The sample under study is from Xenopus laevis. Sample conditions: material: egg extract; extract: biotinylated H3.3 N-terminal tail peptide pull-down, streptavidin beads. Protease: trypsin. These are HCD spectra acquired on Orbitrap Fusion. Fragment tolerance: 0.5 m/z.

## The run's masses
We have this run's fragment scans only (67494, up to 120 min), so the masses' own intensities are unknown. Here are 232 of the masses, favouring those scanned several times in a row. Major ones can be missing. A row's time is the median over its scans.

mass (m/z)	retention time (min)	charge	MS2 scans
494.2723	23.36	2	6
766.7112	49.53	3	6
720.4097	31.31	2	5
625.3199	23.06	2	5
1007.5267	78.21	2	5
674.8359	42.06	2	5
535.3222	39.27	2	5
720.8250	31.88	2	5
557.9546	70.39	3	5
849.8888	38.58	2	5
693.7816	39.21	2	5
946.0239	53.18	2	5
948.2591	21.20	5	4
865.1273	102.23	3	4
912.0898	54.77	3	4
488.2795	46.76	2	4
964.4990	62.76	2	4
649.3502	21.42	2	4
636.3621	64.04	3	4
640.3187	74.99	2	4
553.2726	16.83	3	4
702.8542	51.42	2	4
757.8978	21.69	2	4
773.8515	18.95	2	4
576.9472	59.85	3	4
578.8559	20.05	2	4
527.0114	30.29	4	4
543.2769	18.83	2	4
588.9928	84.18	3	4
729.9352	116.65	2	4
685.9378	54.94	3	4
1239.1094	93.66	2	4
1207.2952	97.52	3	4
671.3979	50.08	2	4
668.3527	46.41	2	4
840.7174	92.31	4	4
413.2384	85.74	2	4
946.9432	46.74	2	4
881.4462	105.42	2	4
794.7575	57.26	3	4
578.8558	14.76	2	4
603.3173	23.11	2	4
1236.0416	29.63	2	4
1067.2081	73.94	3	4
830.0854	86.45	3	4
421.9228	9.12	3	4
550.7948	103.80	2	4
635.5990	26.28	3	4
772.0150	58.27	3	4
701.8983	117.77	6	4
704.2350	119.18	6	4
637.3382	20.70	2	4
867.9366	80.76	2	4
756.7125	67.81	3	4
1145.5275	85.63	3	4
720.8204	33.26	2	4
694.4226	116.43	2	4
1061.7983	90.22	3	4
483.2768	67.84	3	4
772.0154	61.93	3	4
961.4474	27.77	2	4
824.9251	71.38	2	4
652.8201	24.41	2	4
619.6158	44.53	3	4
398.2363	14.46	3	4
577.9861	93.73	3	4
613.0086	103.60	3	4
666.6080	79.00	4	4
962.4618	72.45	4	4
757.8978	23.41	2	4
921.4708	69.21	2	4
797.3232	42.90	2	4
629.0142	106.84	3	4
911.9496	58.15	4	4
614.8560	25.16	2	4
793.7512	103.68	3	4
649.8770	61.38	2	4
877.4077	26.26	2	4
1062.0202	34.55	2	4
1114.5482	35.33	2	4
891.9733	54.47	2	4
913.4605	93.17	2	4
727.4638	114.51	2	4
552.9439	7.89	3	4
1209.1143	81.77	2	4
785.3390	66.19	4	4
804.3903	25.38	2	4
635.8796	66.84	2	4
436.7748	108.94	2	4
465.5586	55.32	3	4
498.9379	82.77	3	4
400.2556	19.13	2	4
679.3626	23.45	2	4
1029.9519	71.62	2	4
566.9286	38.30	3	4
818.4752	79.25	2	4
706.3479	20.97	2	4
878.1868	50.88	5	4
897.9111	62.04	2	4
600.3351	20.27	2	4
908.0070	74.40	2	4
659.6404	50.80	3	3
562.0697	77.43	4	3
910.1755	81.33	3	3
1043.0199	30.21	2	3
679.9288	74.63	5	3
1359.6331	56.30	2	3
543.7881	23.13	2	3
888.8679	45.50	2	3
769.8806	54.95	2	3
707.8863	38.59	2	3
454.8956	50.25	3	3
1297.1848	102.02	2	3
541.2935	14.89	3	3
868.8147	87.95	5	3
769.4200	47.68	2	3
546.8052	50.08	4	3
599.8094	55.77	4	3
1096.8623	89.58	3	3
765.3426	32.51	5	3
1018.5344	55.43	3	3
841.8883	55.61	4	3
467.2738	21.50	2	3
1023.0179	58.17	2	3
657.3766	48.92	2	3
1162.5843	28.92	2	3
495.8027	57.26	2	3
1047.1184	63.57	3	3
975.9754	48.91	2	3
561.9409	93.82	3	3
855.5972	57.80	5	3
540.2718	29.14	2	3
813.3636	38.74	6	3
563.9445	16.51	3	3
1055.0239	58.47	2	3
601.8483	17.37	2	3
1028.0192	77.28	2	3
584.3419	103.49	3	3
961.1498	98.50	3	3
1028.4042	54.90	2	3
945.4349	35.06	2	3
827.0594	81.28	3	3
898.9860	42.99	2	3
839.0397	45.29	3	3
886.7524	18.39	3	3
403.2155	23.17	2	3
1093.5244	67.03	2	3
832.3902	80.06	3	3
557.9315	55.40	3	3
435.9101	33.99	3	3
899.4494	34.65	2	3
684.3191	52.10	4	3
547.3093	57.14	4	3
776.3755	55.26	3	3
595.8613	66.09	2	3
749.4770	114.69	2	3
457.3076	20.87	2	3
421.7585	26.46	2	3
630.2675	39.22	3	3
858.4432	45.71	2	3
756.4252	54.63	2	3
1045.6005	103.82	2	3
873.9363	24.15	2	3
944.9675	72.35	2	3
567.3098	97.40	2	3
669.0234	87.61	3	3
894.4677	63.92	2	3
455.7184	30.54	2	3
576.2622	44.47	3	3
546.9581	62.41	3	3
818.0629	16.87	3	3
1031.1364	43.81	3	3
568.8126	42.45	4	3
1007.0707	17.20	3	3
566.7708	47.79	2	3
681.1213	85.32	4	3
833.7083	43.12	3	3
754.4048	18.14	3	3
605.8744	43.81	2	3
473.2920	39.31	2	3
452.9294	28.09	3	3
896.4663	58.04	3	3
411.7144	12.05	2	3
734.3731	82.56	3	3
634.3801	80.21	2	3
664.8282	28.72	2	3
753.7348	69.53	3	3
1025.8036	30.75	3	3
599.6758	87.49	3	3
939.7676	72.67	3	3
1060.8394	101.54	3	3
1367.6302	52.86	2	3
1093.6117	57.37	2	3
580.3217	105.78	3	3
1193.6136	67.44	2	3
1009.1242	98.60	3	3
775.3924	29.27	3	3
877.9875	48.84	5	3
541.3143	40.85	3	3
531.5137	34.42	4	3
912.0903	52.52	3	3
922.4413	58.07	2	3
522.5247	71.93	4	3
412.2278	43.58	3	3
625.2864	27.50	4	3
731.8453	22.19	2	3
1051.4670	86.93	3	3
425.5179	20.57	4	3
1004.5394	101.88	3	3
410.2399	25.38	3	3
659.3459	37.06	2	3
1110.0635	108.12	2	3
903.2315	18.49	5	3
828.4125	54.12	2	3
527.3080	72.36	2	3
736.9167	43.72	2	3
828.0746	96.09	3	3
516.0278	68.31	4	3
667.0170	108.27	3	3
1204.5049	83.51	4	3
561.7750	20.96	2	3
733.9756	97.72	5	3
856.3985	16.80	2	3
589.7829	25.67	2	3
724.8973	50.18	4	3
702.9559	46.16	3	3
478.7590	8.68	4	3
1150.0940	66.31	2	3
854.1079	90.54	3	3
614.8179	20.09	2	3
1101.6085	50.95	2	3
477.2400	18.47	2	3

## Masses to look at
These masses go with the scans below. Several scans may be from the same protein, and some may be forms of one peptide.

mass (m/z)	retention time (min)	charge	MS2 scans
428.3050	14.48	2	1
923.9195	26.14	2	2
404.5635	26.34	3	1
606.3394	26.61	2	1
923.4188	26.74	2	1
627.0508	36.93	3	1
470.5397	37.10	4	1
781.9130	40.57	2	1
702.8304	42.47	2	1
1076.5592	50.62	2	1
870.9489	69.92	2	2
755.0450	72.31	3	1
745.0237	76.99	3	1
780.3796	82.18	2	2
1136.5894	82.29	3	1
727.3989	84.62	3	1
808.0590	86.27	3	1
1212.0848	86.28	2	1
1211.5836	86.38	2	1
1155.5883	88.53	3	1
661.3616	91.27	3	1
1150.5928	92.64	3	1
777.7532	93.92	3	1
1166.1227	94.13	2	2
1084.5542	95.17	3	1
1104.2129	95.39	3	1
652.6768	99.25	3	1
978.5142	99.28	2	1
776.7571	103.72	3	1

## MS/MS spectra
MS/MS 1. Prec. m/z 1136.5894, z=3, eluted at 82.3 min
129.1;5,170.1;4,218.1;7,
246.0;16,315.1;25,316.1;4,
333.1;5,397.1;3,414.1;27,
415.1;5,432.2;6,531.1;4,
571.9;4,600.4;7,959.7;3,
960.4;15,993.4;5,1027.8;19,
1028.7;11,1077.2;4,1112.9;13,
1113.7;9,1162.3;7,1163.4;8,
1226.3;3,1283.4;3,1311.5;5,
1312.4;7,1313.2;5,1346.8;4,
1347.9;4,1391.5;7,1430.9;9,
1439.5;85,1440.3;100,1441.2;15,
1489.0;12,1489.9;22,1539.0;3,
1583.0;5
Proposed peptide: NMSVVPSAGNQVAVPTALNNMVAPVSGSDVGIRR
Estimated confidence: high
Fragment ions:
129.1;5 [unknown],170.1;4 [unknown],218.1;7 [a2],
246.0;16 [b2],315.1;25 [b3-H2O],316.1;4 [unknown],
333.1;5 [b3],397.1;3 [unknown],414.1;27 [b4-H2O],
415.1;5 [unknown],432.2;6 [b4],531.1;4 [b5],
571.9;4 [y11++],600.4;7 [y5],959.7;3 [unknown],
960.4;15 [unknown],993.4;5 [unknown],1027.8;19 [y20++],
1028.7;11 [unknown],1077.2;4 [y21++],1112.9;13 [y22++],
1113.7;9 [unknown],1162.3;7 [y23++],1163.4;8 [unknown],
1226.3;3 [y24++],1283.4;3 [y25++],1311.5;5 [unknown],
1312.4;7 [unknown],1313.2;5 [unknown],1346.8;4 [unknown],
1347.9;4 [unknown],1391.5;7 [unknown],1430.9;9 [y29-NH3++],
1439.5;85 [y29++],1440.3;100 [unknown],1441.2;15 [unknown],
1489.0;12 [y30++],1489.9;22 [unknown],1539.0;3 [unknown],
1583.0;5 [unknown]

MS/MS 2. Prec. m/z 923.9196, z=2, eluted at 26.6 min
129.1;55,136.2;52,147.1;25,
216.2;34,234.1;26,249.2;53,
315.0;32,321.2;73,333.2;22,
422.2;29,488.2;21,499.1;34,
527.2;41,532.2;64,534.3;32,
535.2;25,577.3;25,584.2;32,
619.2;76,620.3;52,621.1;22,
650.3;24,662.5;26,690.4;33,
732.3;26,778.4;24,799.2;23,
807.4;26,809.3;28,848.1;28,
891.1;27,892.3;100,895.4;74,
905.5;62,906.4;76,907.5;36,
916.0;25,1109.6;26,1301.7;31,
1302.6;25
Proposed peptide: SQSNGASTMSYISPNSSK picked at isotope +1
Estimated confidence: very high
Fragment ions:
129.1;55 [y1-H2O],136.2;52 [Imm-Y],147.1;25 [y1],
216.2;34 [b2],234.1;26 [y2],249.2;53 [unknown],
315.0;32 [unknown],321.2;73 [y3],333.2;22 [unknown],
422.2;29 [unknown],488.2;21 [unknown],499.1;34 [unknown],
527.2;41 [b6-H2O],532.2;64 [y5],534.3;32 [unknown],
535.2;25 [unknown],577.3;25 [unknown],584.2;32 [unknown],
619.2;76 [y6],620.3;52 [unknown],621.1;22 [unknown],
650.3;24 [unknown],662.5;26 [unknown],690.4;33 [unknown],
732.3;26 [y7],778.4;24 [unknown],799.2;23 [unknown],
807.4;26 [unknown],809.3;28 [unknown],848.1;28 [unknown],
891.1;27 [unknown],892.3;100 [unknown],895.4;74 [y8],
905.5;62 [unknown],906.4;76 [unknown],907.5;36 [unknown],
916.0;25 [unknown],1109.6;26 [unknown],1301.7;31 [y12],
1302.6;25 [y12 iso1]

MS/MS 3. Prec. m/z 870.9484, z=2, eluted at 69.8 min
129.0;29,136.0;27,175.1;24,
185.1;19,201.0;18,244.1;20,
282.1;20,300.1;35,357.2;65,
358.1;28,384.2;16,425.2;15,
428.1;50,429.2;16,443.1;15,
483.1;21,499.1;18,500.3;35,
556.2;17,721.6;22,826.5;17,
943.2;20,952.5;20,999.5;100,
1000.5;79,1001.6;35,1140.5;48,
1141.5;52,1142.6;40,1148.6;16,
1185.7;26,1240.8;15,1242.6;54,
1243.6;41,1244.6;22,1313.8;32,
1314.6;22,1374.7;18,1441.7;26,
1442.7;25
Proposed peptide: (ac)-ASVGAAGWPELEKVER
Estimated confidence: very high
Fragment ions:
129.0;29 [unknown],136.0;27 [unknown],175.1;24 [y1],
185.1;19 [unknown],201.0;18 [b2],244.1;20 [unknown],
282.1;20 [b3-H2O],300.1;35 [b3],357.2;65 [b4],
358.1;28 [unknown],384.2;16 [unknown],425.2;15 [unknown],
428.1;50 [b5],429.2;16 [b5 iso1],443.1;15 [unknown],
483.1;21 [unknown],499.1;18 [b6],500.3;35 [y8++],
556.2;17 [b7],721.6;22 [y13++],826.5;17 [unknown],
943.2;20 [unknown],952.5;20 [unknown],999.5;100 [y8],
1000.5;79 [y8 iso1],1001.6;35 [unknown],1140.5;48 [unknown],
1141.5;52 [unknown],1142.6;40 [unknown],1148.6;16 [unknown],
1185.7;26 [y9],1240.8;15 [unknown],1242.6;54 [y10],
1243.6;41 [y10 iso1],1244.6;22 [unknown],1313.8;32 [y11],
1314.6;22 [y11 iso1],1374.7;18 [unknown],1441.7;26 [y13],
1442.7;25 [y13 iso1]

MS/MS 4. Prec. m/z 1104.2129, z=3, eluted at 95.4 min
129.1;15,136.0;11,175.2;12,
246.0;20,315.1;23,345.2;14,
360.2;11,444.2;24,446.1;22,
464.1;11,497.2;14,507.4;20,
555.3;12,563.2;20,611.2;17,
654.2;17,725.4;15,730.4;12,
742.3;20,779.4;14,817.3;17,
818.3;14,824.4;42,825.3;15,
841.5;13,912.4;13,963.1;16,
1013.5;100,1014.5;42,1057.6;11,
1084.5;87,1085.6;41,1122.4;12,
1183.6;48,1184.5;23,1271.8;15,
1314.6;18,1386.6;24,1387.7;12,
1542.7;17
Proposed peptide: NMSMVPSAGNQVAVPTALNNMVAPVSGNDVGIR
Estimated confidence: high
Fragment ions:
129.1;15 [unknown],136.0;11 [unknown],175.2;12 [y1],
246.0;20 [b2],315.1;23 [b3-H2O],345.2;14 [y3],
360.2;11 [unknown],444.2;24 [y4],446.1;22 [b4-H2O],
464.1;11 [b4],497.2;14 [unknown],507.4;20 [y10++],
555.3;12 [unknown],563.2;20 [b5],611.2;17 [unknown],
654.2;17 [unknown],725.4;15 [unknown],730.4;12 [y7],
742.3;20 [b15++],779.4;14 [unknown],817.3;17 [y8],
818.3;14 [unknown],824.4;42 [unknown],825.3;15 [unknown],
841.5;13 [unknown],912.4;13 [unknown],963.1;16 [y19++],
1013.5;100 [y10],1014.5;42 [y10 iso1],1057.6;11 [unknown],
1084.5;87 [y11],1085.6;41 [y11 iso1],1122.4;12 [unknown],
1183.6;48 [y12],1184.5;23 [y12 iso1],1271.8;15 [unknown],
1314.6;18 [y13],1386.6;24 [b14],1387.7;12 [b14 iso1],
1542.7;17 [y15]

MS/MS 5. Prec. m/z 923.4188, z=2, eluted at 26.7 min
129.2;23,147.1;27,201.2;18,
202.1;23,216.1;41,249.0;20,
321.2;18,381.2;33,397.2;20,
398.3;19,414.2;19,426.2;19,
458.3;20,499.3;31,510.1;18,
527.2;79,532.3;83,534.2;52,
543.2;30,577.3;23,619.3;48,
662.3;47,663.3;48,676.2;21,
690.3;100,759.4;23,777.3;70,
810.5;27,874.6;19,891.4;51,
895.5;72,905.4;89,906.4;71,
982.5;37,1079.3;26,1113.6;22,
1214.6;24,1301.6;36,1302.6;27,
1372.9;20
Proposed peptide: SQSNGASTMSYISPNSSK
Estimated confidence: very high
Fragment ions:
129.2;23 [unknown],147.1;27 [y1],201.2;18 [unknown],
202.1;23 [unknown],216.1;41 [b2],249.0;20 [unknown],
321.2;18 [y3],381.2;33 [unknown],397.2;20 [unknown],
398.3;19 [unknown],414.2;19 [unknown],426.2;19 [unknown],
458.3;20 [unknown],499.3;31 [unknown],510.1;18 [unknown],
527.2;79 [b6-H2O],532.3;83 [y5],534.2;52 [unknown],
543.2;30 [unknown],577.3;23 [unknown],619.3;48 [y6],
662.3;47 [unknown],663.3;48 [unknown],676.2;21 [unknown],
690.3;100 [unknown],759.4;23 [unknown],777.3;70 [unknown],
810.5;27 [unknown],874.6;19 [unknown],891.4;51 [unknown],
895.5;72 [y8],905.4;89 [unknown],906.4;71 [unknown],
982.5;37 [y9],1079.3;26 [unknown],1113.6;22 [y10],
1214.6;24 [y11],1301.6;36 [y12],1302.6;27 [y12 iso1],
1372.9;20 [unknown]

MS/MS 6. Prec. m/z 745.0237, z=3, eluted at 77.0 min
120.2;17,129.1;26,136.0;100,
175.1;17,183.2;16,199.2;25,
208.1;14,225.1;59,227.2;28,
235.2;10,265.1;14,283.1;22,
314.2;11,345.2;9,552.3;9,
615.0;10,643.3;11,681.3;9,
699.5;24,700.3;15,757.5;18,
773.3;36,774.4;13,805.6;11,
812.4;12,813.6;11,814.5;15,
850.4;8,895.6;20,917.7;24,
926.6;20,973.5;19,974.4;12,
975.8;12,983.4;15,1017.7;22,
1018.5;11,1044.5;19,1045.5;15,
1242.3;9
Proposed peptide: SHPETFIQYFGDRVSSVYT
Estimated confidence: high
Fragment ions:
120.2;17 [unknown],129.1;26 [unknown],136.0;100 [Imm-Y],
175.1;17 [unknown],183.2;16 [unknown],199.2;25 [unknown],
208.1;14 [unknown],225.1;59 [b2],227.2;28 [unknown],
235.2;10 [unknown],265.1;14 [y2-H2O],283.1;22 [y2],
314.2;11 [unknown],345.2;9 [unknown],552.3;9 [b5 or b9++],
615.0;10 [unknown],643.3;11 [unknown],681.3;9 [b6-H2O],
699.5;24 [b6],700.3;15 [b6 iso1],757.5;18 [unknown],
773.3;36 [unknown],774.4;13 [unknown],805.6;11 [unknown],
812.4;12 [b7],813.6;11 [unknown],814.5;15 [unknown],
850.4;8 [unknown],895.6;20 [unknown],917.7;24 [b16-H2O++],
926.6;20 [y8 or b16++],973.5;19 [unknown],974.4;12 [unknown],
975.8;12 [b17++],983.4;15 [y9],1017.7;22 [unknown],
1018.5;11 [unknown],1044.5;19 [unknown],1045.5;15 [unknown],
1242.3;9 [unknown]

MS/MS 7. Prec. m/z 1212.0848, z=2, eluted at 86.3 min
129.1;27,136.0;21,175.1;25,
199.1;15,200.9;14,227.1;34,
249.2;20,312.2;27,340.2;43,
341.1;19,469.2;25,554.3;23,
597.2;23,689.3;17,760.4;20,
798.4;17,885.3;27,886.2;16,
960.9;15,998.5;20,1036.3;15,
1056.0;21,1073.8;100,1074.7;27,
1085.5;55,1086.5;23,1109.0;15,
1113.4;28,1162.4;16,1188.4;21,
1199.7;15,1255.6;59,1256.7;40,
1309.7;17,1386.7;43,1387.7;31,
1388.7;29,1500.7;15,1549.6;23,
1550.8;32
Proposed peptide: LYPELEQYMGLSLSEDEIHR picked at isotope +1
Estimated confidence: very high
Fragment ions:
129.1;27 [unknown],136.0;21 [Imm-Y],175.1;25 [y1],
199.1;15 [unknown],200.9;14 [unknown],227.1;34 [unknown],
249.2;20 [a2],312.2;27 [y2],340.2;43 [unknown],
341.1;19 [unknown],469.2;25 [unknown],554.3;23 [y4],
597.2;23 [unknown],689.3;17 [unknown],760.4;20 [unknown],
798.4;17 [y6],885.3;27 [y7],886.2;16 [y7 iso1],
960.9;15 [unknown],998.5;20 [y8],1036.3;15 [unknown],
1056.0;21 [unknown],1073.8;100 [y18++],1074.7;27 [unknown],
1085.5;55 [y9],1086.5;23 [y9 iso1],1109.0;15 [unknown],
1113.4;28 [unknown],1162.4;16 [unknown],1188.4;21 [unknown],
1199.7;15 [unknown],1255.6;59 [y11],1256.7;40 [y11 iso1],
1309.7;17 [unknown],1386.7;43 [y12],1387.7;31 [y12 iso1],
1388.7;29 [unknown],1500.7;15 [unknown],1549.6;23 [y13],
1550.8;32 [unknown]

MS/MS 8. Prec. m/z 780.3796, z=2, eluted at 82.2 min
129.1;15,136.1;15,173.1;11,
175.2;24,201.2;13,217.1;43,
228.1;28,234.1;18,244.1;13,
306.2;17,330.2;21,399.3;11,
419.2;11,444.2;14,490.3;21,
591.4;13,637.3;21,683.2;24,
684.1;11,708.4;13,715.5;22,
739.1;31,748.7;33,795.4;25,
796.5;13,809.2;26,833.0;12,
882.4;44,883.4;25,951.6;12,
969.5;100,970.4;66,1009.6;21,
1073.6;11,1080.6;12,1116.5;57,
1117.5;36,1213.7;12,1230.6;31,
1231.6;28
Proposed peptide: TDLNFSSSAFAIMR
Estimated confidence: very high
Fragment ions:
129.1;15 [unknown],136.1;15 [unknown],173.1;11 [unknown],
175.2;24 [y1],201.2;13 [unknown],217.1;43 [b2],
228.1;28 [unknown],234.1;18 [unknown],244.1;13 [unknown],
306.2;17 [y2],330.2;21 [b3],399.3;11 [unknown],
419.2;11 [y3],444.2;14 [b4],490.3;21 [y4],
591.4;13 [b5],637.3;21 [y5],683.2;24 [unknown],
684.1;11 [unknown],708.4;13 [y6],715.5;22 [unknown],
739.1;31 [unknown],748.7;33 [unknown],795.4;25 [y7],
796.5;13 [y7 iso1],809.2;26 [unknown],833.0;12 [unknown],
882.4;44 [y8],883.4;25 [y8 iso1],951.6;12 [unknown],
969.5;100 [y9],970.4;66 [y9 iso1],1009.6;21 [unknown],
1073.6;11 [unknown],1080.6;12 [unknown],1116.5;57 [y10],
1117.5;36 [y10 iso1],1213.7;12 [unknown],1230.6;31 [y11],
1231.6;28 [y11 iso1]

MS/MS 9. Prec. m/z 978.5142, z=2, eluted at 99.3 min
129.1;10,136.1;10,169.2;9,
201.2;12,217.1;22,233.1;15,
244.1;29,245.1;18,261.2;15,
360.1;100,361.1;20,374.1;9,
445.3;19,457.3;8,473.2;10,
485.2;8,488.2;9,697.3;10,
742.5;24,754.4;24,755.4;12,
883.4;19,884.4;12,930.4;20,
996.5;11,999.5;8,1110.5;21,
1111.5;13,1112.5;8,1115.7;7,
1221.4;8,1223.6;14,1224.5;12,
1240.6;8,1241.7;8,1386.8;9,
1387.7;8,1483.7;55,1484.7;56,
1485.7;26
Proposed peptide: IMDIPYLNLEGPDLQPK
Estimated confidence: very high
Fragment ions:
129.1;10 [y1-H2O],136.1;10 [Imm-Y],169.2;9 [unknown],
201.2;12 [unknown],217.1;22 [a2],233.1;15 [unknown],
244.1;29 [y2],245.1;18 [b2],261.2;15 [unknown],
360.1;100 [b3],361.1;20 [b3 iso1],374.1;9 [unknown],
445.3;19 [a4],457.3;8 [unknown],473.2;10 [b4],
485.2;8 [y4],488.2;9 [unknown],697.3;10 [y6],
742.5;24 [y13++],754.4;24 [y7],755.4;12 [y7 iso1],
883.4;19 [y8],884.4;12 [y8 iso1],930.4;20 [unknown],
996.5;11 [y9],999.5;8 [unknown],1110.5;21 [y10],
1111.5;13 [y10 iso1],1112.5;8 [unknown],1115.7;7 [unknown],
1221.4;8 [unknown],1223.6;14 [y11],1224.5;12 [y11 iso1],
1240.6;8 [unknown],1241.7;8 [unknown],1386.8;9 [y12],
1387.7;8 [y12 iso1],1483.7;55 [y13],1484.7;56 [y13 iso1],
1485.7;26 [unknown]

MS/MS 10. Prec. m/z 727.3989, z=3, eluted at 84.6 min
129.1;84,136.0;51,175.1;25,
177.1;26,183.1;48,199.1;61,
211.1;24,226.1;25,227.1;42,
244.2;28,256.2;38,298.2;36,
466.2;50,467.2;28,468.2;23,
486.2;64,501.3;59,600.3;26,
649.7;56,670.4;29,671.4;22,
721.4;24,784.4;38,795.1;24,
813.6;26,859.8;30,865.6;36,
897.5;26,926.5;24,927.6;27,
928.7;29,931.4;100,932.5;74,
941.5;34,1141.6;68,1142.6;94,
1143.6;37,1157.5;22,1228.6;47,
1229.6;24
Proposed peptide: AALASQQQQLPLPLQSLSMR
Estimated confidence: high
Fragment ions:
129.1;84 [unknown],136.0;51 [unknown],175.1;25 [y1],
177.1;26 [unknown],183.1;48 [unknown],199.1;61 [unknown],
211.1;24 [unknown],226.1;25 [unknown],227.1;42 [unknown],
244.2;28 [unknown],256.2;38 [b3],298.2;36 [unknown],
466.2;50 [unknown],467.2;28 [unknown],468.2;23 [unknown],
486.2;64 [unknown],501.3;59 [unknown],600.3;26 [unknown],
649.7;56 [unknown],670.4;29 [b7],671.4;22 [unknown],
721.4;24 [y6],784.4;38 [unknown],795.1;24 [unknown],
813.6;26 [unknown],859.8;30 [unknown],865.6;36 [unknown],
897.5;26 [unknown],926.5;24 [b9],927.6;27 [y16++],
928.7;29 [unknown],931.4;100 [y8],932.5;74 [y8 iso1],
941.5;34 [unknown],1141.6;68 [y10],1142.6;94 [unknown],
1143.6;37 [unknown],1157.5;22 [unknown],1228.6;47 [unknown],
1229.6;24 [unknown]

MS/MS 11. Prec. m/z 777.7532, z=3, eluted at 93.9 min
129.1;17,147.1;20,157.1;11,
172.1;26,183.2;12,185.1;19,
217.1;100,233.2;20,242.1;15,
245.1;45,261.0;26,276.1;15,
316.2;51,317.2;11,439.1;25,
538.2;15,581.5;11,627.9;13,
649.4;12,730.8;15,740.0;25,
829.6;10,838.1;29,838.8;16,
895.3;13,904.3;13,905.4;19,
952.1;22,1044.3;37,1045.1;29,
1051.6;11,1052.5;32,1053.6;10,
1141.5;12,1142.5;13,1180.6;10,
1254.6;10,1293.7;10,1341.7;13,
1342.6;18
Proposed peptide: MLALIDPVHTVSLQQFVYEK
Estimated confidence: very high
Fragment ions:
129.1;17 [y1-H2O],147.1;20 [y1],157.1;11 [unknown],
172.1;26 [unknown],183.2;12 [unknown],185.1;19 [unknown],
217.1;100 [a2],233.2;20 [unknown],242.1;15 [unknown],
245.1;45 [b2],261.0;26 [unknown],276.1;15 [y2],
316.2;51 [b3],317.2;11 [unknown],439.1;25 [y3],
538.2;15 [y4],581.5;11 [unknown],627.9;13 [unknown],
649.4;12 [unknown],730.8;15 [y12-H2O++],740.0;25 [y12++],
829.6;10 [unknown],838.1;29 [y14++],838.8;16 [unknown],
895.3;13 [y15++],904.3;13 [unknown],905.4;19 [unknown],
952.1;22 [y16++],1044.3;37 [y18++],1045.1;29 [unknown],
1051.6;11 [unknown],1052.5;32 [unknown],1053.6;10 [unknown],
1141.5;12 [y9],1142.5;13 [unknown],1180.6;10 [unknown],
1254.6;10 [unknown],1293.7;10 [unknown],1341.7;13 [y11],
1342.6;18 [unknown]

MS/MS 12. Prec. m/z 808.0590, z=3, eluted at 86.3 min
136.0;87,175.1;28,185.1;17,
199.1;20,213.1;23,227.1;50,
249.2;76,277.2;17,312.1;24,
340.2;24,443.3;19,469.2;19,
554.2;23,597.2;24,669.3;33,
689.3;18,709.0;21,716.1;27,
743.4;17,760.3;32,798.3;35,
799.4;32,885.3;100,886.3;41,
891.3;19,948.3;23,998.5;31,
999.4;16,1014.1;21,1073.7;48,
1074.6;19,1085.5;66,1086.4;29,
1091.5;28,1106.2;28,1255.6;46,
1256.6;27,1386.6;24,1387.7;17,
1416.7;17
Proposed peptide: LYPELEQYMGLSLSEDEIHR
Estimated confidence: very high
Fragment ions:
136.0;87 [Imm-Y],175.1;28 [y1],185.1;17 [unknown],
199.1;20 [unknown],213.1;23 [y3++],227.1;50 [unknown],
249.2;76 [a2],277.2;17 [b2],312.1;24 [y2],
340.2;24 [unknown],443.3;19 [y7++],469.2;19 [unknown],
554.2;23 [y4],597.2;24 [unknown],669.3;33 [y5],
689.3;18 [unknown],709.0;21 [unknown],716.1;27 [y18+++],
743.4;17 [unknown],760.3;32 [b13-H2O++],798.3;35 [y6],
799.4;32 [unknown],885.3;100 [y7],886.3;41 [y7 iso1],
891.3;19 [unknown],948.3;23 [unknown],998.5;31 [y8],
999.4;16 [unknown],1014.1;21 [unknown],1073.7;48 [y18++],
1074.6;19 [unknown],1085.5;66 [y9],1086.4;29 [y9 iso1],
1091.5;28 [unknown],1106.2;28 [unknown],1255.6;46 [y11],
1256.6;27 [y11 iso1],1386.6;24 [y12],1387.7;17 [y12 iso1],
1416.7;17 [unknown]

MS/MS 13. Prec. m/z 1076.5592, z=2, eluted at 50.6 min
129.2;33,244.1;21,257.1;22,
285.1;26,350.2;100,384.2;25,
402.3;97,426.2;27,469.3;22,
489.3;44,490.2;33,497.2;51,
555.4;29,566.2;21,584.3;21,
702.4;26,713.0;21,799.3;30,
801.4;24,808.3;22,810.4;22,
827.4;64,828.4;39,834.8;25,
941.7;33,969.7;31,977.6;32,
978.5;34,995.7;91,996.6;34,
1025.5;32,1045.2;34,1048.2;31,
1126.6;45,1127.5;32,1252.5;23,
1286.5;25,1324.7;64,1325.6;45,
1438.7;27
Proposed peptide: VLHFSENPTPVEVNVSPGTK picked at isotope +1
Estimated confidence: very high
Fragment ions:
129.2;33 [y1-H2O],244.1;21 [unknown],257.1;22 [unknown],
285.1;26 [unknown],350.2;100 [b3],384.2;25 [y4-H2O],
402.3;97 [y4],426.2;27 [unknown],469.3;22 [a4],
489.3;44 [y5],490.2;33 [unknown],497.2;51 [b4],
555.4;29 [unknown],566.2;21 [unknown],584.3;21 [b5],
702.4;26 [y7],713.0;21 [unknown],799.3;30 [unknown],
801.4;24 [y8],808.3;22 [unknown],810.4;22 [b7-NH3],
827.4;64 [b7],828.4;39 [b7 iso1],834.8;25 [unknown],
941.7;33 [unknown],969.7;31 [unknown],977.6;32 [unknown],
978.5;34 [unknown],995.7;91 [unknown],996.6;34 [unknown],
1025.5;32 [b9],1045.2;34 [unknown],1048.2;31 [unknown],
1126.6;45 [y11],1127.5;32 [y11 iso1],1252.5;23 [unknown],
1286.5;25 [unknown],1324.7;64 [y13],1325.6;45 [y13 iso1],
1438.7;27 [y14]

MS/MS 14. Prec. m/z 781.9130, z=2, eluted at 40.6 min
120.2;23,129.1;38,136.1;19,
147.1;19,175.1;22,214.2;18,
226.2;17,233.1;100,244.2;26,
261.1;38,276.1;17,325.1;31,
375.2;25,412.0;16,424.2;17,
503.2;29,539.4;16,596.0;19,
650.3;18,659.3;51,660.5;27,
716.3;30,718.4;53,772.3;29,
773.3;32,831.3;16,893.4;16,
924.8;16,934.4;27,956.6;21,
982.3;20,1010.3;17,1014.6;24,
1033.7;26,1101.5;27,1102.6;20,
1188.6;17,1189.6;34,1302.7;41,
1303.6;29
Proposed peptide: FINSSNQLGVQVEK
Estimated confidence: very high
Fragment ions:
120.2;23 [unknown],129.1;38 [y1-H2O],136.1;19 [unknown],
147.1;19 [y1],175.1;22 [unknown],214.2;18 [unknown],
226.2;17 [unknown],233.1;100 [a2],244.2;26 [unknown],
261.1;38 [b2],276.1;17 [y2],325.1;31 [unknown],
375.2;25 [y3 or b3],412.0;16 [unknown],424.2;17 [unknown],
503.2;29 [y4],539.4;16 [unknown],596.0;19 [unknown],
650.3;18 [unknown],659.3;51 [y6],660.5;27 [y6 iso1],
716.3;30 [unknown],718.4;53 [unknown],772.3;29 [y7],
773.3;32 [unknown],831.3;16 [unknown],893.4;16 [unknown],
924.8;16 [unknown],934.4;27 [unknown],956.6;21 [unknown],
982.3;20 [unknown],1010.3;17 [unknown],1014.6;24 [y9],
1033.7;26 [unknown],1101.5;27 [y10],1102.6;20 [y10 iso1],
1188.6;17 [y11 or b11],1189.6;34 [unknown],1302.7;41 [y12],
1303.6;29 [y12 iso1]

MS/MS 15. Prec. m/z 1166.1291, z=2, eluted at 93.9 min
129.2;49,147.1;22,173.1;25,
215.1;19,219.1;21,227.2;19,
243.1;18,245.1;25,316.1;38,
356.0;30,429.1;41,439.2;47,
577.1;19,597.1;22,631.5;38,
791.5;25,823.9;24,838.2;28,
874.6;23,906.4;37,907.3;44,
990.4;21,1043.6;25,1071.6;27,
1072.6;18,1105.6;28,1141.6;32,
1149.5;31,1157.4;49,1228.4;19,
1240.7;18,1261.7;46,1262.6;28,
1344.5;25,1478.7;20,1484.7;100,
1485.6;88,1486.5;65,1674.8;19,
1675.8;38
The same neutral mass as scan 11, in a different charge state and at about the same time. Shared peaks include scan 11's b2, b3, y1, y3, y9 and y14++.
Proposed peptide: MLALIDPVHTVSLQQFVYEK
Estimated confidence: very high
Fragment ions:
129.2;49 [y1-H2O],147.1;22 [y1],173.1;25 [unknown],
215.1;19 [unknown],219.1;21 [unknown],227.2;19 [b2-H2O],
243.1;18 [unknown],245.1;25 [b2],316.1;38 [b3],
356.0;30 [unknown],429.1;41 [b4],439.2;47 [y3],
577.1;19 [unknown],597.1;22 [unknown],631.5;38 [unknown],
791.5;25 [unknown],823.9;24 [b15++],838.2;28 [y14++],
874.6;23 [unknown],906.4;37 [unknown],907.3;44 [unknown],
990.4;21 [b9],1043.6;25 [unknown],1071.6;27 [unknown],
1072.6;18 [unknown],1105.6;28 [unknown],1141.6;32 [y9],
1149.5;31 [unknown],1157.4;49 [prec-H2O++],1228.4;19 [unknown],
1240.7;18 [y10],1261.7;46 [unknown],1262.6;28 [unknown],
1344.5;25 [unknown],1478.7;20 [y12],1484.7;100 [unknown],
1485.6;88 [unknown],1486.5;65 [unknown],1674.8;19 [y14],
1675.8;38 [unknown]

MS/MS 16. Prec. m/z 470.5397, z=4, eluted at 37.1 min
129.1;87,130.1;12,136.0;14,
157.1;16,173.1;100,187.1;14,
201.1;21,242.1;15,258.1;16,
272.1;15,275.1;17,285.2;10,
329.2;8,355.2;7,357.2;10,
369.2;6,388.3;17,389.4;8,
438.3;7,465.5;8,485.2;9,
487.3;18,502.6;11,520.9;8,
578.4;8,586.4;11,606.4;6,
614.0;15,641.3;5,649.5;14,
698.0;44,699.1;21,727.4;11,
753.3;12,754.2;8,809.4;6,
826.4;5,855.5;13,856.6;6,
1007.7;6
Proposed peptide: TVGVQPAADGKGVIVVLKK
Estimated confidence: very high
Fragment ions:
129.1;87 [y1-H2O],130.1;12 [unknown],136.0;14 [unknown],
157.1;16 [unknown],173.1;100 [a2],187.1;14 [unknown],
201.1;21 [b2],242.1;15 [unknown],258.1;16 [b3],
272.1;15 [unknown],275.1;17 [y2],285.2;10 [unknown],
329.2;8 [a4],355.2;7 [unknown],357.2;10 [b4],
369.2;6 [unknown],388.3;17 [y3],389.4;8 [unknown],
438.3;7 [unknown],465.5;8 [unknown],485.2;9 [b5],
487.3;18 [y4],502.6;11 [unknown],520.9;8 [y10++],
578.4;8 [y11++],586.4;11 [y5],606.4;6 [unknown],
614.0;15 [y12++],641.3;5 [unknown],649.5;14 [y13++],
698.0;44 [y14++],699.1;21 [unknown],727.4;11 [unknown],
753.3;12 [unknown],754.2;8 [unknown],809.4;6 [unknown],
826.4;5 [unknown],855.5;13 [y8],856.6;6 [y8 iso1],
1007.7;6 [unknown]

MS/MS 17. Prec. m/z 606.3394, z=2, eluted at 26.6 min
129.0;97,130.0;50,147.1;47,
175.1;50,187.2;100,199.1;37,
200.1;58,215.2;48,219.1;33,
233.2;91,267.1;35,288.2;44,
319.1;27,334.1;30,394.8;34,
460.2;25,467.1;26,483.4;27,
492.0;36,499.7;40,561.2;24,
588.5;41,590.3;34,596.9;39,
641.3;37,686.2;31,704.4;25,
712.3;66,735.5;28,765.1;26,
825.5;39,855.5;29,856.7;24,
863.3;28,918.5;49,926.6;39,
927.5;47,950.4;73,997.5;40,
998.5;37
Proposed peptide: TLATIATHDLR
Estimated confidence: very high
Fragment ions:
129.0;97 [unknown],130.0;50 [unknown],147.1;47 [unknown],
175.1;50 [y1],187.2;100 [a2],199.1;37 [unknown],
200.1;58 [unknown],215.2;48 [b2],219.1;33 [unknown],
233.2;91 [unknown],267.1;35 [unknown],288.2;44 [y2],
319.1;27 [unknown],334.1;30 [unknown],394.8;34 [unknown],
460.2;25 [unknown],467.1;26 [unknown],483.4;27 [unknown],
492.0;36 [unknown],499.7;40 [y9++],561.2;24 [unknown],
588.5;41 [unknown],590.3;34 [unknown],596.9;39 [unknown],
641.3;37 [y5],686.2;31 [unknown],704.4;25 [unknown],
712.3;66 [y6],735.5;28 [unknown],765.1;26 [unknown],
825.5;39 [y7],855.5;29 [unknown],856.7;24 [unknown],
863.3;28 [unknown],918.5;49 [unknown],926.6;39 [y8],
927.5;47 [unknown],950.4;73 [unknown],997.5;40 [y9],
998.5;37 [unknown]

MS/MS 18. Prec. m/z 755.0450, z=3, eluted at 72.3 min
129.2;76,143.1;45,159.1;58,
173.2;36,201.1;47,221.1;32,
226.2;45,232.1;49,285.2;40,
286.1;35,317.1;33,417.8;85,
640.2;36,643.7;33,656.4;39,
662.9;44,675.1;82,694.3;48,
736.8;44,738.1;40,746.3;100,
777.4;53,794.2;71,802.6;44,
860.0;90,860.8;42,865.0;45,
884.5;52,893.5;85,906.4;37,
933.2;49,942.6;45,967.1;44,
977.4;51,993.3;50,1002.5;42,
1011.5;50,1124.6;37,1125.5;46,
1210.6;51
Proposed peptide: EKLPSTFEQTANGNLVNGDTK
Estimated confidence: very low
Fragment ions:
129.2;76 [unknown],143.1;45 [unknown],159.1;58 [unknown],
173.2;36 [unknown],201.1;47 [unknown],221.1;32 [unknown],
226.2;45 [unknown],232.1;49 [unknown],285.2;40 [unknown],
286.1;35 [unknown],317.1;33 [unknown],417.8;85 [unknown],
640.2;36 [unknown],643.7;33 [unknown],656.4;39 [b6],
662.9;44 [unknown],675.1;82 [unknown],694.3;48 [unknown],
736.8;44 [unknown],738.1;40 [unknown],746.3;100 [y7],
777.4;53 [unknown],794.2;71 [unknown],802.6;44 [unknown],
860.0;90 [unknown],860.8;42 [unknown],865.0;45 [unknown],
884.5;52 [unknown],893.5;85 [unknown],906.4;37 [unknown],
933.2;49 [unknown],942.6;45 [unknown],967.1;44 [unknown],
977.4;51 [unknown],993.3;50 [unknown],1002.5;42 [unknown],
1011.5;50 [unknown],1124.6;37 [unknown],1125.5;46 [unknown],
1210.6;51 [unknown]

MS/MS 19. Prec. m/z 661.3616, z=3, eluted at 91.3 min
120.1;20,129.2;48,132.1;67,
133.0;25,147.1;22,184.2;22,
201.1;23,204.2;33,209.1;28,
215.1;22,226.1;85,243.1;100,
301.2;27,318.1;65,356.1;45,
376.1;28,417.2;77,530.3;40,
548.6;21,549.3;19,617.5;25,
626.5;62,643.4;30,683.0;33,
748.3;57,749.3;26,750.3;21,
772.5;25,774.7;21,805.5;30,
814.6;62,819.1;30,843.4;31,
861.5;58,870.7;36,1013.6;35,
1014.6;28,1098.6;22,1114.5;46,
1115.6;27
Proposed peptide: NQLFDIHTGIAELLVNGK
Estimated confidence: very high
Fragment ions:
120.1;20 [Imm-F],129.2;48 [y1-H2O],132.1;67 [unknown],
133.0;25 [unknown],147.1;22 [y1],184.2;22 [unknown],
201.1;23 [unknown],204.2;33 [y2],209.1;28 [y4++],
215.1;22 [a2],226.1;85 [unknown],243.1;100 [b2],
301.2;27 [y3-NH3],318.1;65 [y3],356.1;45 [b3],
376.1;28 [unknown],417.2;77 [y4],530.3;40 [y5],
548.6;21 [unknown],549.3;19 [y11-NH3++ or y11-H2O++],617.5;25 [y12-H2O++ or y17-H2O+++],
626.5;62 [y12++],643.4;30 [y6],683.0;33 [y13++],
748.3;57 [unknown],749.3;26 [unknown],750.3;21 [unknown],
772.5;25 [y7],774.7;21 [b14-H2O++],805.5;30 [unknown],
814.6;62 [unknown],819.1;30 [unknown],843.4;31 [y8],
861.5;58 [unknown],870.7;36 [y16++],1013.6;35 [y10],
1014.6;28 [y10 iso1],1098.6;22 [unknown],1114.5;46 [y11],
1115.6;27 [y11 iso1]

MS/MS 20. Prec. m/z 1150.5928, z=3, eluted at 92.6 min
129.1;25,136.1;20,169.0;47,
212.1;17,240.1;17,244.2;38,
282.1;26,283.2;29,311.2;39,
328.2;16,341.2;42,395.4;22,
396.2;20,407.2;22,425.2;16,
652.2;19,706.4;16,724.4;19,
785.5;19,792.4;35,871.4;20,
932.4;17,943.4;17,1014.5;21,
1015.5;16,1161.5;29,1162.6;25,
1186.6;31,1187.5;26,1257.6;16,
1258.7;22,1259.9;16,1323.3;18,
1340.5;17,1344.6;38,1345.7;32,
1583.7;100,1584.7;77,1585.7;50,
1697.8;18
Proposed peptide: VIQAQTTFSANPVNPAILPAASAATAQYGGMYPK picked at isotope +1
Estimated confidence: high
Fragment ions:
129.1;25 [y1-H2O],136.1;20 [Imm-Y],169.0;47 [unknown],
212.1;17 [unknown],240.1;17 [unknown],244.2;38 [y2],
282.1;26 [unknown],283.2;29 [unknown],311.2;39 [unknown],
328.2;16 [unknown],341.2;42 [b3],395.4;22 [unknown],
396.2;20 [unknown],407.2;22 [y3],425.2;16 [unknown],
652.2;19 [y6],706.4;16 [unknown],724.4;19 [b7-H2O],
785.5;19 [unknown],792.4;35 [y16++],871.4;20 [b8-H2O],
932.4;17 [y19-NH3++ or y19-H2O++],943.4;17 [y8],1014.5;21 [y9],
1015.5;16 [y9 iso1],1161.5;29 [b11],1162.6;25 [b11 iso1],
1186.6;31 [y11],1187.5;26 [y11 iso1],1257.6;16 [y12],
1258.7;22 [b12],1259.9;16 [unknown],1323.3;18 [unknown],
1340.5;17 [unknown],1344.6;38 [y13],1345.7;32 [y13 iso1],
1583.7;100 [y16],1584.7;77 [y16 iso1],1585.7;50 [unknown],
1697.8;18 [unknown]

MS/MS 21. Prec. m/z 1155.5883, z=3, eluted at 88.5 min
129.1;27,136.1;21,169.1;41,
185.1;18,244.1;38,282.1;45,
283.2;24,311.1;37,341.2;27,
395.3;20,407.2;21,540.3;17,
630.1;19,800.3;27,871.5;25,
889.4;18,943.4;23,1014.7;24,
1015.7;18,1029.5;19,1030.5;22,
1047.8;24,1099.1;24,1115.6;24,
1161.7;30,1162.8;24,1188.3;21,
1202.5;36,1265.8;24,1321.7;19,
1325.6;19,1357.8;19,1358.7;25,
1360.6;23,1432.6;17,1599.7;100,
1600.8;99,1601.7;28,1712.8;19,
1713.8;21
Proposed peptide: VIQAQTTFSANPVNPAILPAASAATAQYGGM(ox)YPK
Estimated confidence: high
Fragment ions:
129.1;27 [y1-H2O],136.1;21 [Imm-Y],169.1;41 [unknown],
185.1;18 [a2],244.1;38 [y2],282.1;45 [unknown],
283.2;24 [unknown],311.1;37 [unknown],341.2;27 [b3],
395.3;20 [b4-NH3],407.2;21 [y3],540.3;17 [b5],
630.1;19 [unknown],800.3;27 [y16++],871.5;25 [b8-H2O],
889.4;18 [b8],943.4;23 [unknown],1014.7;24 [unknown],
1015.7;18 [unknown],1029.5;19 [b10-H2O],1030.5;22 [y9],
1047.8;24 [b10],1099.1;24 [unknown],1115.6;24 [unknown],
1161.7;30 [b11],1162.8;24 [b11 iso1],1188.3;21 [unknown],
1202.5;36 [y11],1265.8;24 [unknown],1321.7;19 [unknown],
1325.6;19 [unknown],1357.8;19 [b13],1358.7;25 [unknown],
1360.6;23 [y13],1432.6;17 [unknown],1599.7;100 [y16],
1600.8;99 [y16 iso1],1601.7;28 [unknown],1712.8;19 [y17],
1713.8;21 [y17 iso1]

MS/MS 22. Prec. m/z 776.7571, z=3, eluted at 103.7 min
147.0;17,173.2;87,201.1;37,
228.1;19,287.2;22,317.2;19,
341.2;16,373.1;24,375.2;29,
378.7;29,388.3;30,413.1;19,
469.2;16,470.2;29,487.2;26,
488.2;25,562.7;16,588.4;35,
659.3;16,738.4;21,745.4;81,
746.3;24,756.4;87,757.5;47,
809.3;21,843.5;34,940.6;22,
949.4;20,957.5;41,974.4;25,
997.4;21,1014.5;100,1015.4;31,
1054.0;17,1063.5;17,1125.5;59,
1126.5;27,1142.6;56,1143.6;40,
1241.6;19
Proposed peptide: SIDNGIFVQLVQGNSPASLAGLK
Estimated confidence: very high
Fragment ions:
147.0;17 [y1],173.2;87 [a2],201.1;37 [b2],
228.1;19 [unknown],287.2;22 [unknown],317.2;19 [y3],
341.2;16 [unknown],373.1;24 [unknown],375.2;29 [unknown],
378.7;29 [y8++],388.3;30 [y4],413.1;19 [b4-NH3],
469.2;16 [b5-H2O],470.2;29 [b5-NH3 or y10-H2O++],487.2;26 [b5],
488.2;25 [unknown],562.7;16 [unknown],588.4;35 [y6],
659.3;16 [y7],738.4;21 [y8-H2O],745.4;81 [unknown],
746.3;24 [unknown],756.4;87 [y8],757.5;47 [y8 iso1],
809.3;21 [unknown],843.5;34 [y9],940.6;22 [y10-NH3],
949.4;20 [unknown],957.5;41 [y10],974.4;25 [b9],
997.4;21 [b20-H2O++ or y11-NH3],1014.5;100 [y11],1015.4;31 [y11 iso1],
1054.0;17 [unknown],1063.5;17 [unknown],1125.5;59 [unknown],
1126.5;27 [unknown],1142.6;56 [y12],1143.6;40 [y12 iso1],
1241.6;19 [y13]

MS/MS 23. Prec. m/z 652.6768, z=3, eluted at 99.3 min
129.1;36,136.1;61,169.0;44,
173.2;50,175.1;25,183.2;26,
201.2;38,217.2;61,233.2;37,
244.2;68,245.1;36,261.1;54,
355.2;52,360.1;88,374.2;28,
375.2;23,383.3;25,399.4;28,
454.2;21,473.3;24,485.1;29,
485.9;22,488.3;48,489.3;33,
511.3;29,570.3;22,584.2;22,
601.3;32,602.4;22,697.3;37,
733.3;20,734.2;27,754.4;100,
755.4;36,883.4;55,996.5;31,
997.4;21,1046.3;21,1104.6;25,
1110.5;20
Same neutral mass as scan 9, in a different charge state and at about the same time. Shared peaks include scan 9's b4, y2, y4, y6, y7, y8, y9 and y10.
Proposed peptide: IMDIPYLNLEGPDLQPK
Estimated confidence: very high
Fragment ions:
129.1;36 [y1-H2O],136.1;61 [Imm-Y],169.0;44 [unknown],
173.2;50 [unknown],175.1;25 [unknown],183.2;26 [unknown],
201.2;38 [unknown],217.2;61 [a2],233.2;37 [unknown],
244.2;68 [y2],245.1;36 [unknown],261.1;54 [unknown],
355.2;52 [y3-NH3],360.1;88 [b3],374.2;28 [unknown],
375.2;23 [unknown],383.3;25 [unknown],399.4;28 [unknown],
454.2;21 [unknown],473.3;24 [b4],485.1;29 [y4],
485.9;22 [unknown],488.3;48 [unknown],489.3;33 [unknown],
511.3;29 [unknown],570.3;22 [b5],584.2;22 [unknown],
601.3;32 [unknown],602.4;22 [unknown],697.3;37 [y6],
733.3;20 [b6],734.2;27 [unknown],754.4;100 [y7],
755.4;36 [y7 iso1],883.4;55 [y8],996.5;31 [y9],
997.4;21 [y9 iso1],1046.3;21 [unknown],1104.6;25 [unknown],
1110.5;20 [y10]

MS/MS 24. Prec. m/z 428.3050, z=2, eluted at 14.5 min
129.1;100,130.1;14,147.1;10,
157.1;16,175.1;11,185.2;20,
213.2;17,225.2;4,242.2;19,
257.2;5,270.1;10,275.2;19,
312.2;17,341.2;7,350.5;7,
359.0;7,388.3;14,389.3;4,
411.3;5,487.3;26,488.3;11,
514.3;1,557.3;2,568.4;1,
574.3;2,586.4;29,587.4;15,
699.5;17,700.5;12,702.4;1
Relative to scan 16, the neutral mass is about 1023.53 Da lighter. Shared peaks include that scan's y2, y3, y4 and y5.
Proposed peptide: GVIVVLKK
Estimated confidence: very high
Fragment ions:
129.1;100 [a2],130.1;14 [unknown],147.1;10 [y1],
157.1;16 [b2],175.1;11 [unknown],185.2;20 [unknown],
213.2;17 [unknown],225.2;4 [unknown],242.2;19 [a3],
257.2;5 [y2-H2O],270.1;10 [b3],275.2;19 [y2],
312.2;17 [unknown],341.2;7 [a4],350.5;7 [y6++],
359.0;7 [unknown],388.3;14 [y3],389.3;4 [y3 iso1],
411.3;5 [unknown],487.3;26 [y4],488.3;11 [y4 iso1],
514.3;1 [unknown],557.3;2 [unknown],568.4;1 [y5-H2O],
574.3;2 [unknown],586.4;29 [y5],587.4;15 [unknown],
699.5;17 [y6],700.5;12 [unknown],702.4;1 [unknown]

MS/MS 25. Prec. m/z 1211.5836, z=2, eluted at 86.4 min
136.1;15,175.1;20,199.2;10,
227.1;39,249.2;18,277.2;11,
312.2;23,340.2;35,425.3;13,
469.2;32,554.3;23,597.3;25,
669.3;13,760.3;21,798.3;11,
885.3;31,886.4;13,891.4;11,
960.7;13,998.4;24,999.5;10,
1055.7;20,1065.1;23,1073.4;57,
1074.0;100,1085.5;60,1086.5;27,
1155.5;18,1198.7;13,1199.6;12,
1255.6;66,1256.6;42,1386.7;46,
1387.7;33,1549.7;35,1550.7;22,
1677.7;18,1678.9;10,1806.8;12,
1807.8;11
The same neutral mass as scan 12, in a different charge state and at about the same time. Shared peaks include scan 12's y5, y6, y7, y8, y9, y11, y12 and y18++.
Proposed peptide: LYPELEQYMGLSLSEDEIHR
Estimated confidence: very high
Fragment ions:
136.1;15 [Imm-Y],175.1;20 [y1],199.2;10 [unknown],
227.1;39 [unknown],249.2;18 [a2],277.2;11 [b2],
312.2;23 [y2],340.2;35 [unknown],425.3;13 [y3],
469.2;32 [unknown],554.3;23 [y4],597.3;25 [unknown],
669.3;13 [y5],760.3;21 [unknown],798.3;11 [y6],
885.3;31 [y7],886.4;13 [y7 iso1],891.4;11 [unknown],
960.7;13 [y16++],998.4;24 [y8],999.5;10 [y8 iso1],
1055.7;20 [unknown],1065.1;23 [unknown],1073.4;57 [y18++],
1074.0;100 [unknown],1085.5;60 [y9],1086.5;27 [y9 iso1],
1155.5;18 [y19++],1198.7;13 [y10],1199.6;12 [y10 iso1],
1255.6;66 [y11],1256.6;42 [y11 iso1],1386.7;46 [y12],
1387.7;33 [y12 iso1],1549.7;35 [y13],1550.7;22 [y13 iso1],
1677.7;18 [y14],1678.9;10 [y14 iso1],1806.8;12 [y15],
1807.8;11 [y15 iso1]

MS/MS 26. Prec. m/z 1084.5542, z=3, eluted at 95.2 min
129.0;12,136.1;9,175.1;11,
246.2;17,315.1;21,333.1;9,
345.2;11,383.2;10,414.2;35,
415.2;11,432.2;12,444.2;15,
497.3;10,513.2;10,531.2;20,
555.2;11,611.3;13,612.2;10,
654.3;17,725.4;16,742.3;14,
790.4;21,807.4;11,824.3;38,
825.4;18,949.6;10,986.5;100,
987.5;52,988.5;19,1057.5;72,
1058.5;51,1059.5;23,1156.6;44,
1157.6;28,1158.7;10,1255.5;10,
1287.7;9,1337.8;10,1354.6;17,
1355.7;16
Against scan 1, the neutral mass is about 156.11 Da lighter. The peaks in common include that scan's b2, b3, b4 and b5. Moved by the same mass, divided by the ion's charge: that scan's y5 to 444.2 (y4 here), y20++ to 949.6 (y19++ here).
Proposed peptide: NMSVVPSAGNQVAVPTALNNMVAPVSGSDVGIR
Estimated confidence: high
Fragment ions:
129.0;12 [unknown],136.1;9 [unknown],175.1;11 [y1],
246.2;17 [b2],315.1;21 [b3-H2O],333.1;9 [b3],
345.2;11 [y3],383.2;10 [unknown],414.2;35 [b4-H2O],
415.2;11 [unknown],432.2;12 [b4],444.2;15 [y4],
497.3;10 [unknown],513.2;10 [b5-H2O],531.2;20 [b5],
555.2;11 [unknown],611.3;13 [b6-NH3],612.2;10 [unknown],
654.3;17 [unknown],725.4;16 [unknown],742.3;14 [unknown],
790.4;21 [y8],807.4;11 [unknown],824.3;38 [unknown],
825.4;18 [unknown],949.6;10 [y19++],986.5;100 [y10],
987.5;52 [y10 iso1],988.5;19 [unknown],1057.5;72 [y11],
1058.5;51 [y11 iso1],1059.5;23 [unknown],1156.6;44 [y12],
1157.6;28 [y12 iso1],1158.7;10 [unknown],1255.5;10 [b13],
1287.7;9 [y13],1337.8;10 [unknown],1354.6;17 [b14],
1355.7;16 [b14 iso1]

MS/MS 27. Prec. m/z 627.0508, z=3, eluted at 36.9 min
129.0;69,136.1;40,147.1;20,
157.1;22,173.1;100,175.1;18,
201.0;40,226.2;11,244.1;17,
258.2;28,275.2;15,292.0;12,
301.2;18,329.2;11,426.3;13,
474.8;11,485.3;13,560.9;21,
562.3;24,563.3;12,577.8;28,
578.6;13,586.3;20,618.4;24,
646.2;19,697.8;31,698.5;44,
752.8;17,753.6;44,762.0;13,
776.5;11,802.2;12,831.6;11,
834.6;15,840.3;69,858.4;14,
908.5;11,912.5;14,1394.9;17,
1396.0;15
Same neutral mass as scan 16, in a different charge state and at about the same time. Recurring here: that scan's b2, b3, b5, y2 and y14++.
Proposed peptide: TVGVQPAADGKGVIVVLKK
Estimated confidence: very high
Fragment ions:
129.0;69 [y1-H2O],136.1;40 [unknown],147.1;20 [y1],
157.1;22 [unknown],173.1;100 [a2],175.1;18 [unknown],
201.0;40 [b2],226.2;11 [unknown],244.1;17 [y4++],
258.2;28 [b3],275.2;15 [y2],292.0;12 [unknown],
301.2;18 [unknown],329.2;11 [a4],426.3;13 [unknown],
474.8;11 [unknown],485.3;13 [b5],560.9;21 [unknown],
562.3;24 [unknown],563.3;12 [unknown],577.8;28 [unknown],
578.6;13 [unknown],586.3;20 [unknown],618.4;24 [unknown],
646.2;19 [unknown],697.8;31 [y14++],698.5;44 [unknown],
752.8;17 [unknown],753.6;44 [unknown],762.0;13 [y15++],
776.5;11 [unknown],802.2;12 [unknown],831.6;11 [unknown],
834.6;15 [unknown],840.3;69 [y17++],858.4;14 [unknown],
908.5;11 [unknown],912.5;14 [unknown],1394.9;17 [y14],
1396.0;15 [y14 iso1]

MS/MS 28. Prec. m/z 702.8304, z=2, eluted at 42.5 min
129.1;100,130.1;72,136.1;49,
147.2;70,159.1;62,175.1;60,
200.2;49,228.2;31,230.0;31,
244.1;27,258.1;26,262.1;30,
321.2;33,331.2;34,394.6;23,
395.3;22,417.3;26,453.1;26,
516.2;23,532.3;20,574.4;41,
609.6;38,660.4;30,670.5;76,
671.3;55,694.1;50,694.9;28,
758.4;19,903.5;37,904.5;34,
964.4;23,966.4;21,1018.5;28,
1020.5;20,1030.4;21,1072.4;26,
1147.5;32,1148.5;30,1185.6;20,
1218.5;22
Proposed peptide: WAEDGWKDLER
Estimated confidence: very high
Fragment ions:
129.1;100 [unknown],130.1;72 [unknown],136.1;49 [unknown],
147.2;70 [unknown],159.1;62 [unknown],175.1;60 [y1],
200.2;49 [unknown],228.2;31 [unknown],230.0;31 [a2],
244.1;27 [unknown],258.1;26 [b2],262.1;30 [unknown],
321.2;33 [unknown],331.2;34 [y5++],394.6;23 [unknown],
395.3;22 [unknown],417.3;26 [y3],453.1;26 [unknown],
516.2;23 [unknown],532.3;20 [y4],574.4;41 [y9++],
609.6;38 [y10++],660.4;30 [y5],670.5;76 [unknown],
671.3;55 [unknown],694.1;50 [prec-H2O++],694.9;28 [unknown],
758.4;19 [unknown],903.5;37 [y7],904.5;34 [unknown],
964.4;23 [unknown],966.4;21 [unknown],1018.5;28 [y8],
1020.5;20 [unknown],1030.4;21 [unknown],1072.4;26 [unknown],
1147.5;32 [y9],1148.5;30 [unknown],1185.6;20 [unknown],
1218.5;22 [y10]

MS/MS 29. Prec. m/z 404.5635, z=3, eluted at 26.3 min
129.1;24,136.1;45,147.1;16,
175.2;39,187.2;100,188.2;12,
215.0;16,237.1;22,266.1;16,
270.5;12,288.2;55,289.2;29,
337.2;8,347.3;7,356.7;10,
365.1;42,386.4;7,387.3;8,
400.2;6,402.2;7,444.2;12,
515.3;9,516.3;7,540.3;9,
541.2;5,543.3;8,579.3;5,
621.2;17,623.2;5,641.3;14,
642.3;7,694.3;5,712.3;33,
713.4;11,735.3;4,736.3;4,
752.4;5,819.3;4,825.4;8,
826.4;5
The same neutral mass as scan 17, in a different charge state and at about the same time. The peaks in common include that scan's b2, y1, y2, y5, y6 and y7.
Proposed peptide: TLATIATHDLR
Estimated confidence: very high
Fragment ions:
129.1;24 [unknown],136.1;45 [unknown],147.1;16 [unknown],
175.2;39 [y1],187.2;100 [a2],188.2;12 [unknown],
215.0;16 [b2],237.1;22 [unknown],266.1;16 [unknown],
270.5;12 [unknown],288.2;55 [y2],289.2;29 [unknown],
337.2;8 [b7++],347.3;7 [unknown],356.7;10 [y6++],
365.1;42 [unknown],386.4;7 [unknown],387.3;8 [b4],
400.2;6 [unknown],402.2;7 [unknown],444.2;12 [unknown],
515.3;9 [unknown],516.3;7 [unknown],540.3;9 [y4],
541.2;5 [unknown],543.3;8 [unknown],579.3;5 [unknown],
621.2;17 [unknown],623.2;5 [unknown],641.3;14 [y5],
642.3;7 [y5 iso1],694.3;5 [y6-H2O],712.3;33 [y6],
713.4;11 [y6 iso1],735.3;4 [unknown],736.3;4 [unknown],
752.4;5 [unknown],819.3;4 [unknown],825.4;8 [y7],
826.4;5 [y7 iso1]

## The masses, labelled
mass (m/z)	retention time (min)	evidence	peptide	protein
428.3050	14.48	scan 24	GVIVVLKK	rpl28.S
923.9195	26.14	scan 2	SQSNGASTMSYISPNSSK picked at isotope +1	parn
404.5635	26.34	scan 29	TLATIATHDLR	lrrc47.L
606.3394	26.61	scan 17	TLATIATHDLR	lrrc47.L
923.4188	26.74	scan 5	SQSNGASTMSYISPNSSK	parn
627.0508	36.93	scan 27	TVGVQPAADGKGVIVVLKK	rpl28.S
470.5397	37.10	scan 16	TVGVQPAADGKGVIVVLKK	rpl28.S
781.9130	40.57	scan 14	FINSSNQLGVQVEK	a variant or close relative of depdc7
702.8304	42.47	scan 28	WAEDGWKDLER	parn
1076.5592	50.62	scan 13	VLHFSENPTPVEVNVSPGTK picked at isotope +1	lrrc47.L
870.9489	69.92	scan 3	(ac)-ASVGAAGWPELEKVER	lrrc47.L
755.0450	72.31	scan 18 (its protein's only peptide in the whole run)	EKLPSTFEQTANGNLVNGDTK (only a guess)	prag1.L, if the peptide is right (rests on one peptide)
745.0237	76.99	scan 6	SHPETFIQYFGDRVSSVYT	depdc7
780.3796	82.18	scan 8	TDLNFSSSAFAIMR	lrrc47.L
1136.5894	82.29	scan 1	NMSVVPSAGNQVAVPTALNNMVAPVSGSDVGIRR	sdcbp.S
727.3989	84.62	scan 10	AALASQQQQLPLPLQSLSMR	gigyf2.L
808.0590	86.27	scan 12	LYPELEQYMGLSLSEDEIHR	sdcbp.S
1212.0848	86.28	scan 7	LYPELEQYMGLSLSEDEIHR picked at isotope +1	sdcbp.S
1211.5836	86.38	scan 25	LYPELEQYMGLSLSEDEIHR	sdcbp.S
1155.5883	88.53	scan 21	VIQAQTTFSANPVNPAILPAASAATAQYGGM(ox)YPK	a variant or close relative of sdcbp.S
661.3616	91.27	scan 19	NQLFDIHTGIAELLVNGK	depdc7
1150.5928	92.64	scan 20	VIQAQTTFSANPVNPAILPAASAATAQYGGMYPK picked at isotope +1	a variant or close relative of sdcbp.S
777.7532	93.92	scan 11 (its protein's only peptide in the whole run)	MLALIDPVHTVSLQQFVYEK	ipo11.S (rests on one peptide)
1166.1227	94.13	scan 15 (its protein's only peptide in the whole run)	MLALIDPVHTVSLQQFVYEK	ipo11.S (rests on one peptide)
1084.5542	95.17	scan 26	NMSVVPSAGNQVAVPTALNNMVAPVSGSDVGIR	sdcbp.S
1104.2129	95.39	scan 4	NMSMVPSAGNQVAVPTALNNMVAPVSGNDVGIR	a variant or close relative of sdcbp.S
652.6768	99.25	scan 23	IMDIPYLNLEGPDLQPK	parn
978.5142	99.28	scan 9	IMDIPYLNLEGPDLQPK	parn
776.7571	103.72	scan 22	SIDNGIFVQLVQGNSPASLAGLK	a variant or close relative of sdcbp.S

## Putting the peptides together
- Scans 1, 4, 7, 12, 20, 21, 22, 25 and 26: 6 peptides of Sdcbp protein (sdcbp.S, Q7ZYM5) or of its close relatives.
- Scans 2, 5, 9, 23 and 28: 3 peptides of Poly(A)-specific ribonuclease PARN (parn, Q90ZA1). These scans cover residues 151-168, 426-442 and 525-535 of its 631 residues.
- Scans 3, 8, 13, 17 and 29: 4 peptides of Leucine rich repeat containing 47 L homeolog (lrrc47.L, Q7T0Y0). These scans cover residues 2-17, 296-315, 356-366 and 553-566 of its 566 residues.
- Scans 6, 14 and 19: 3 peptides of DEP domain-containing protein 7 (depdc7, Q6AZT6) or of its close relatives.
- Scans 16, 24 and 27: 2 peptides of Large ribosomal subunit protein eL28 (rpl28.S, Q66KV6). These scans cover residues 48-66 of its 137 residues.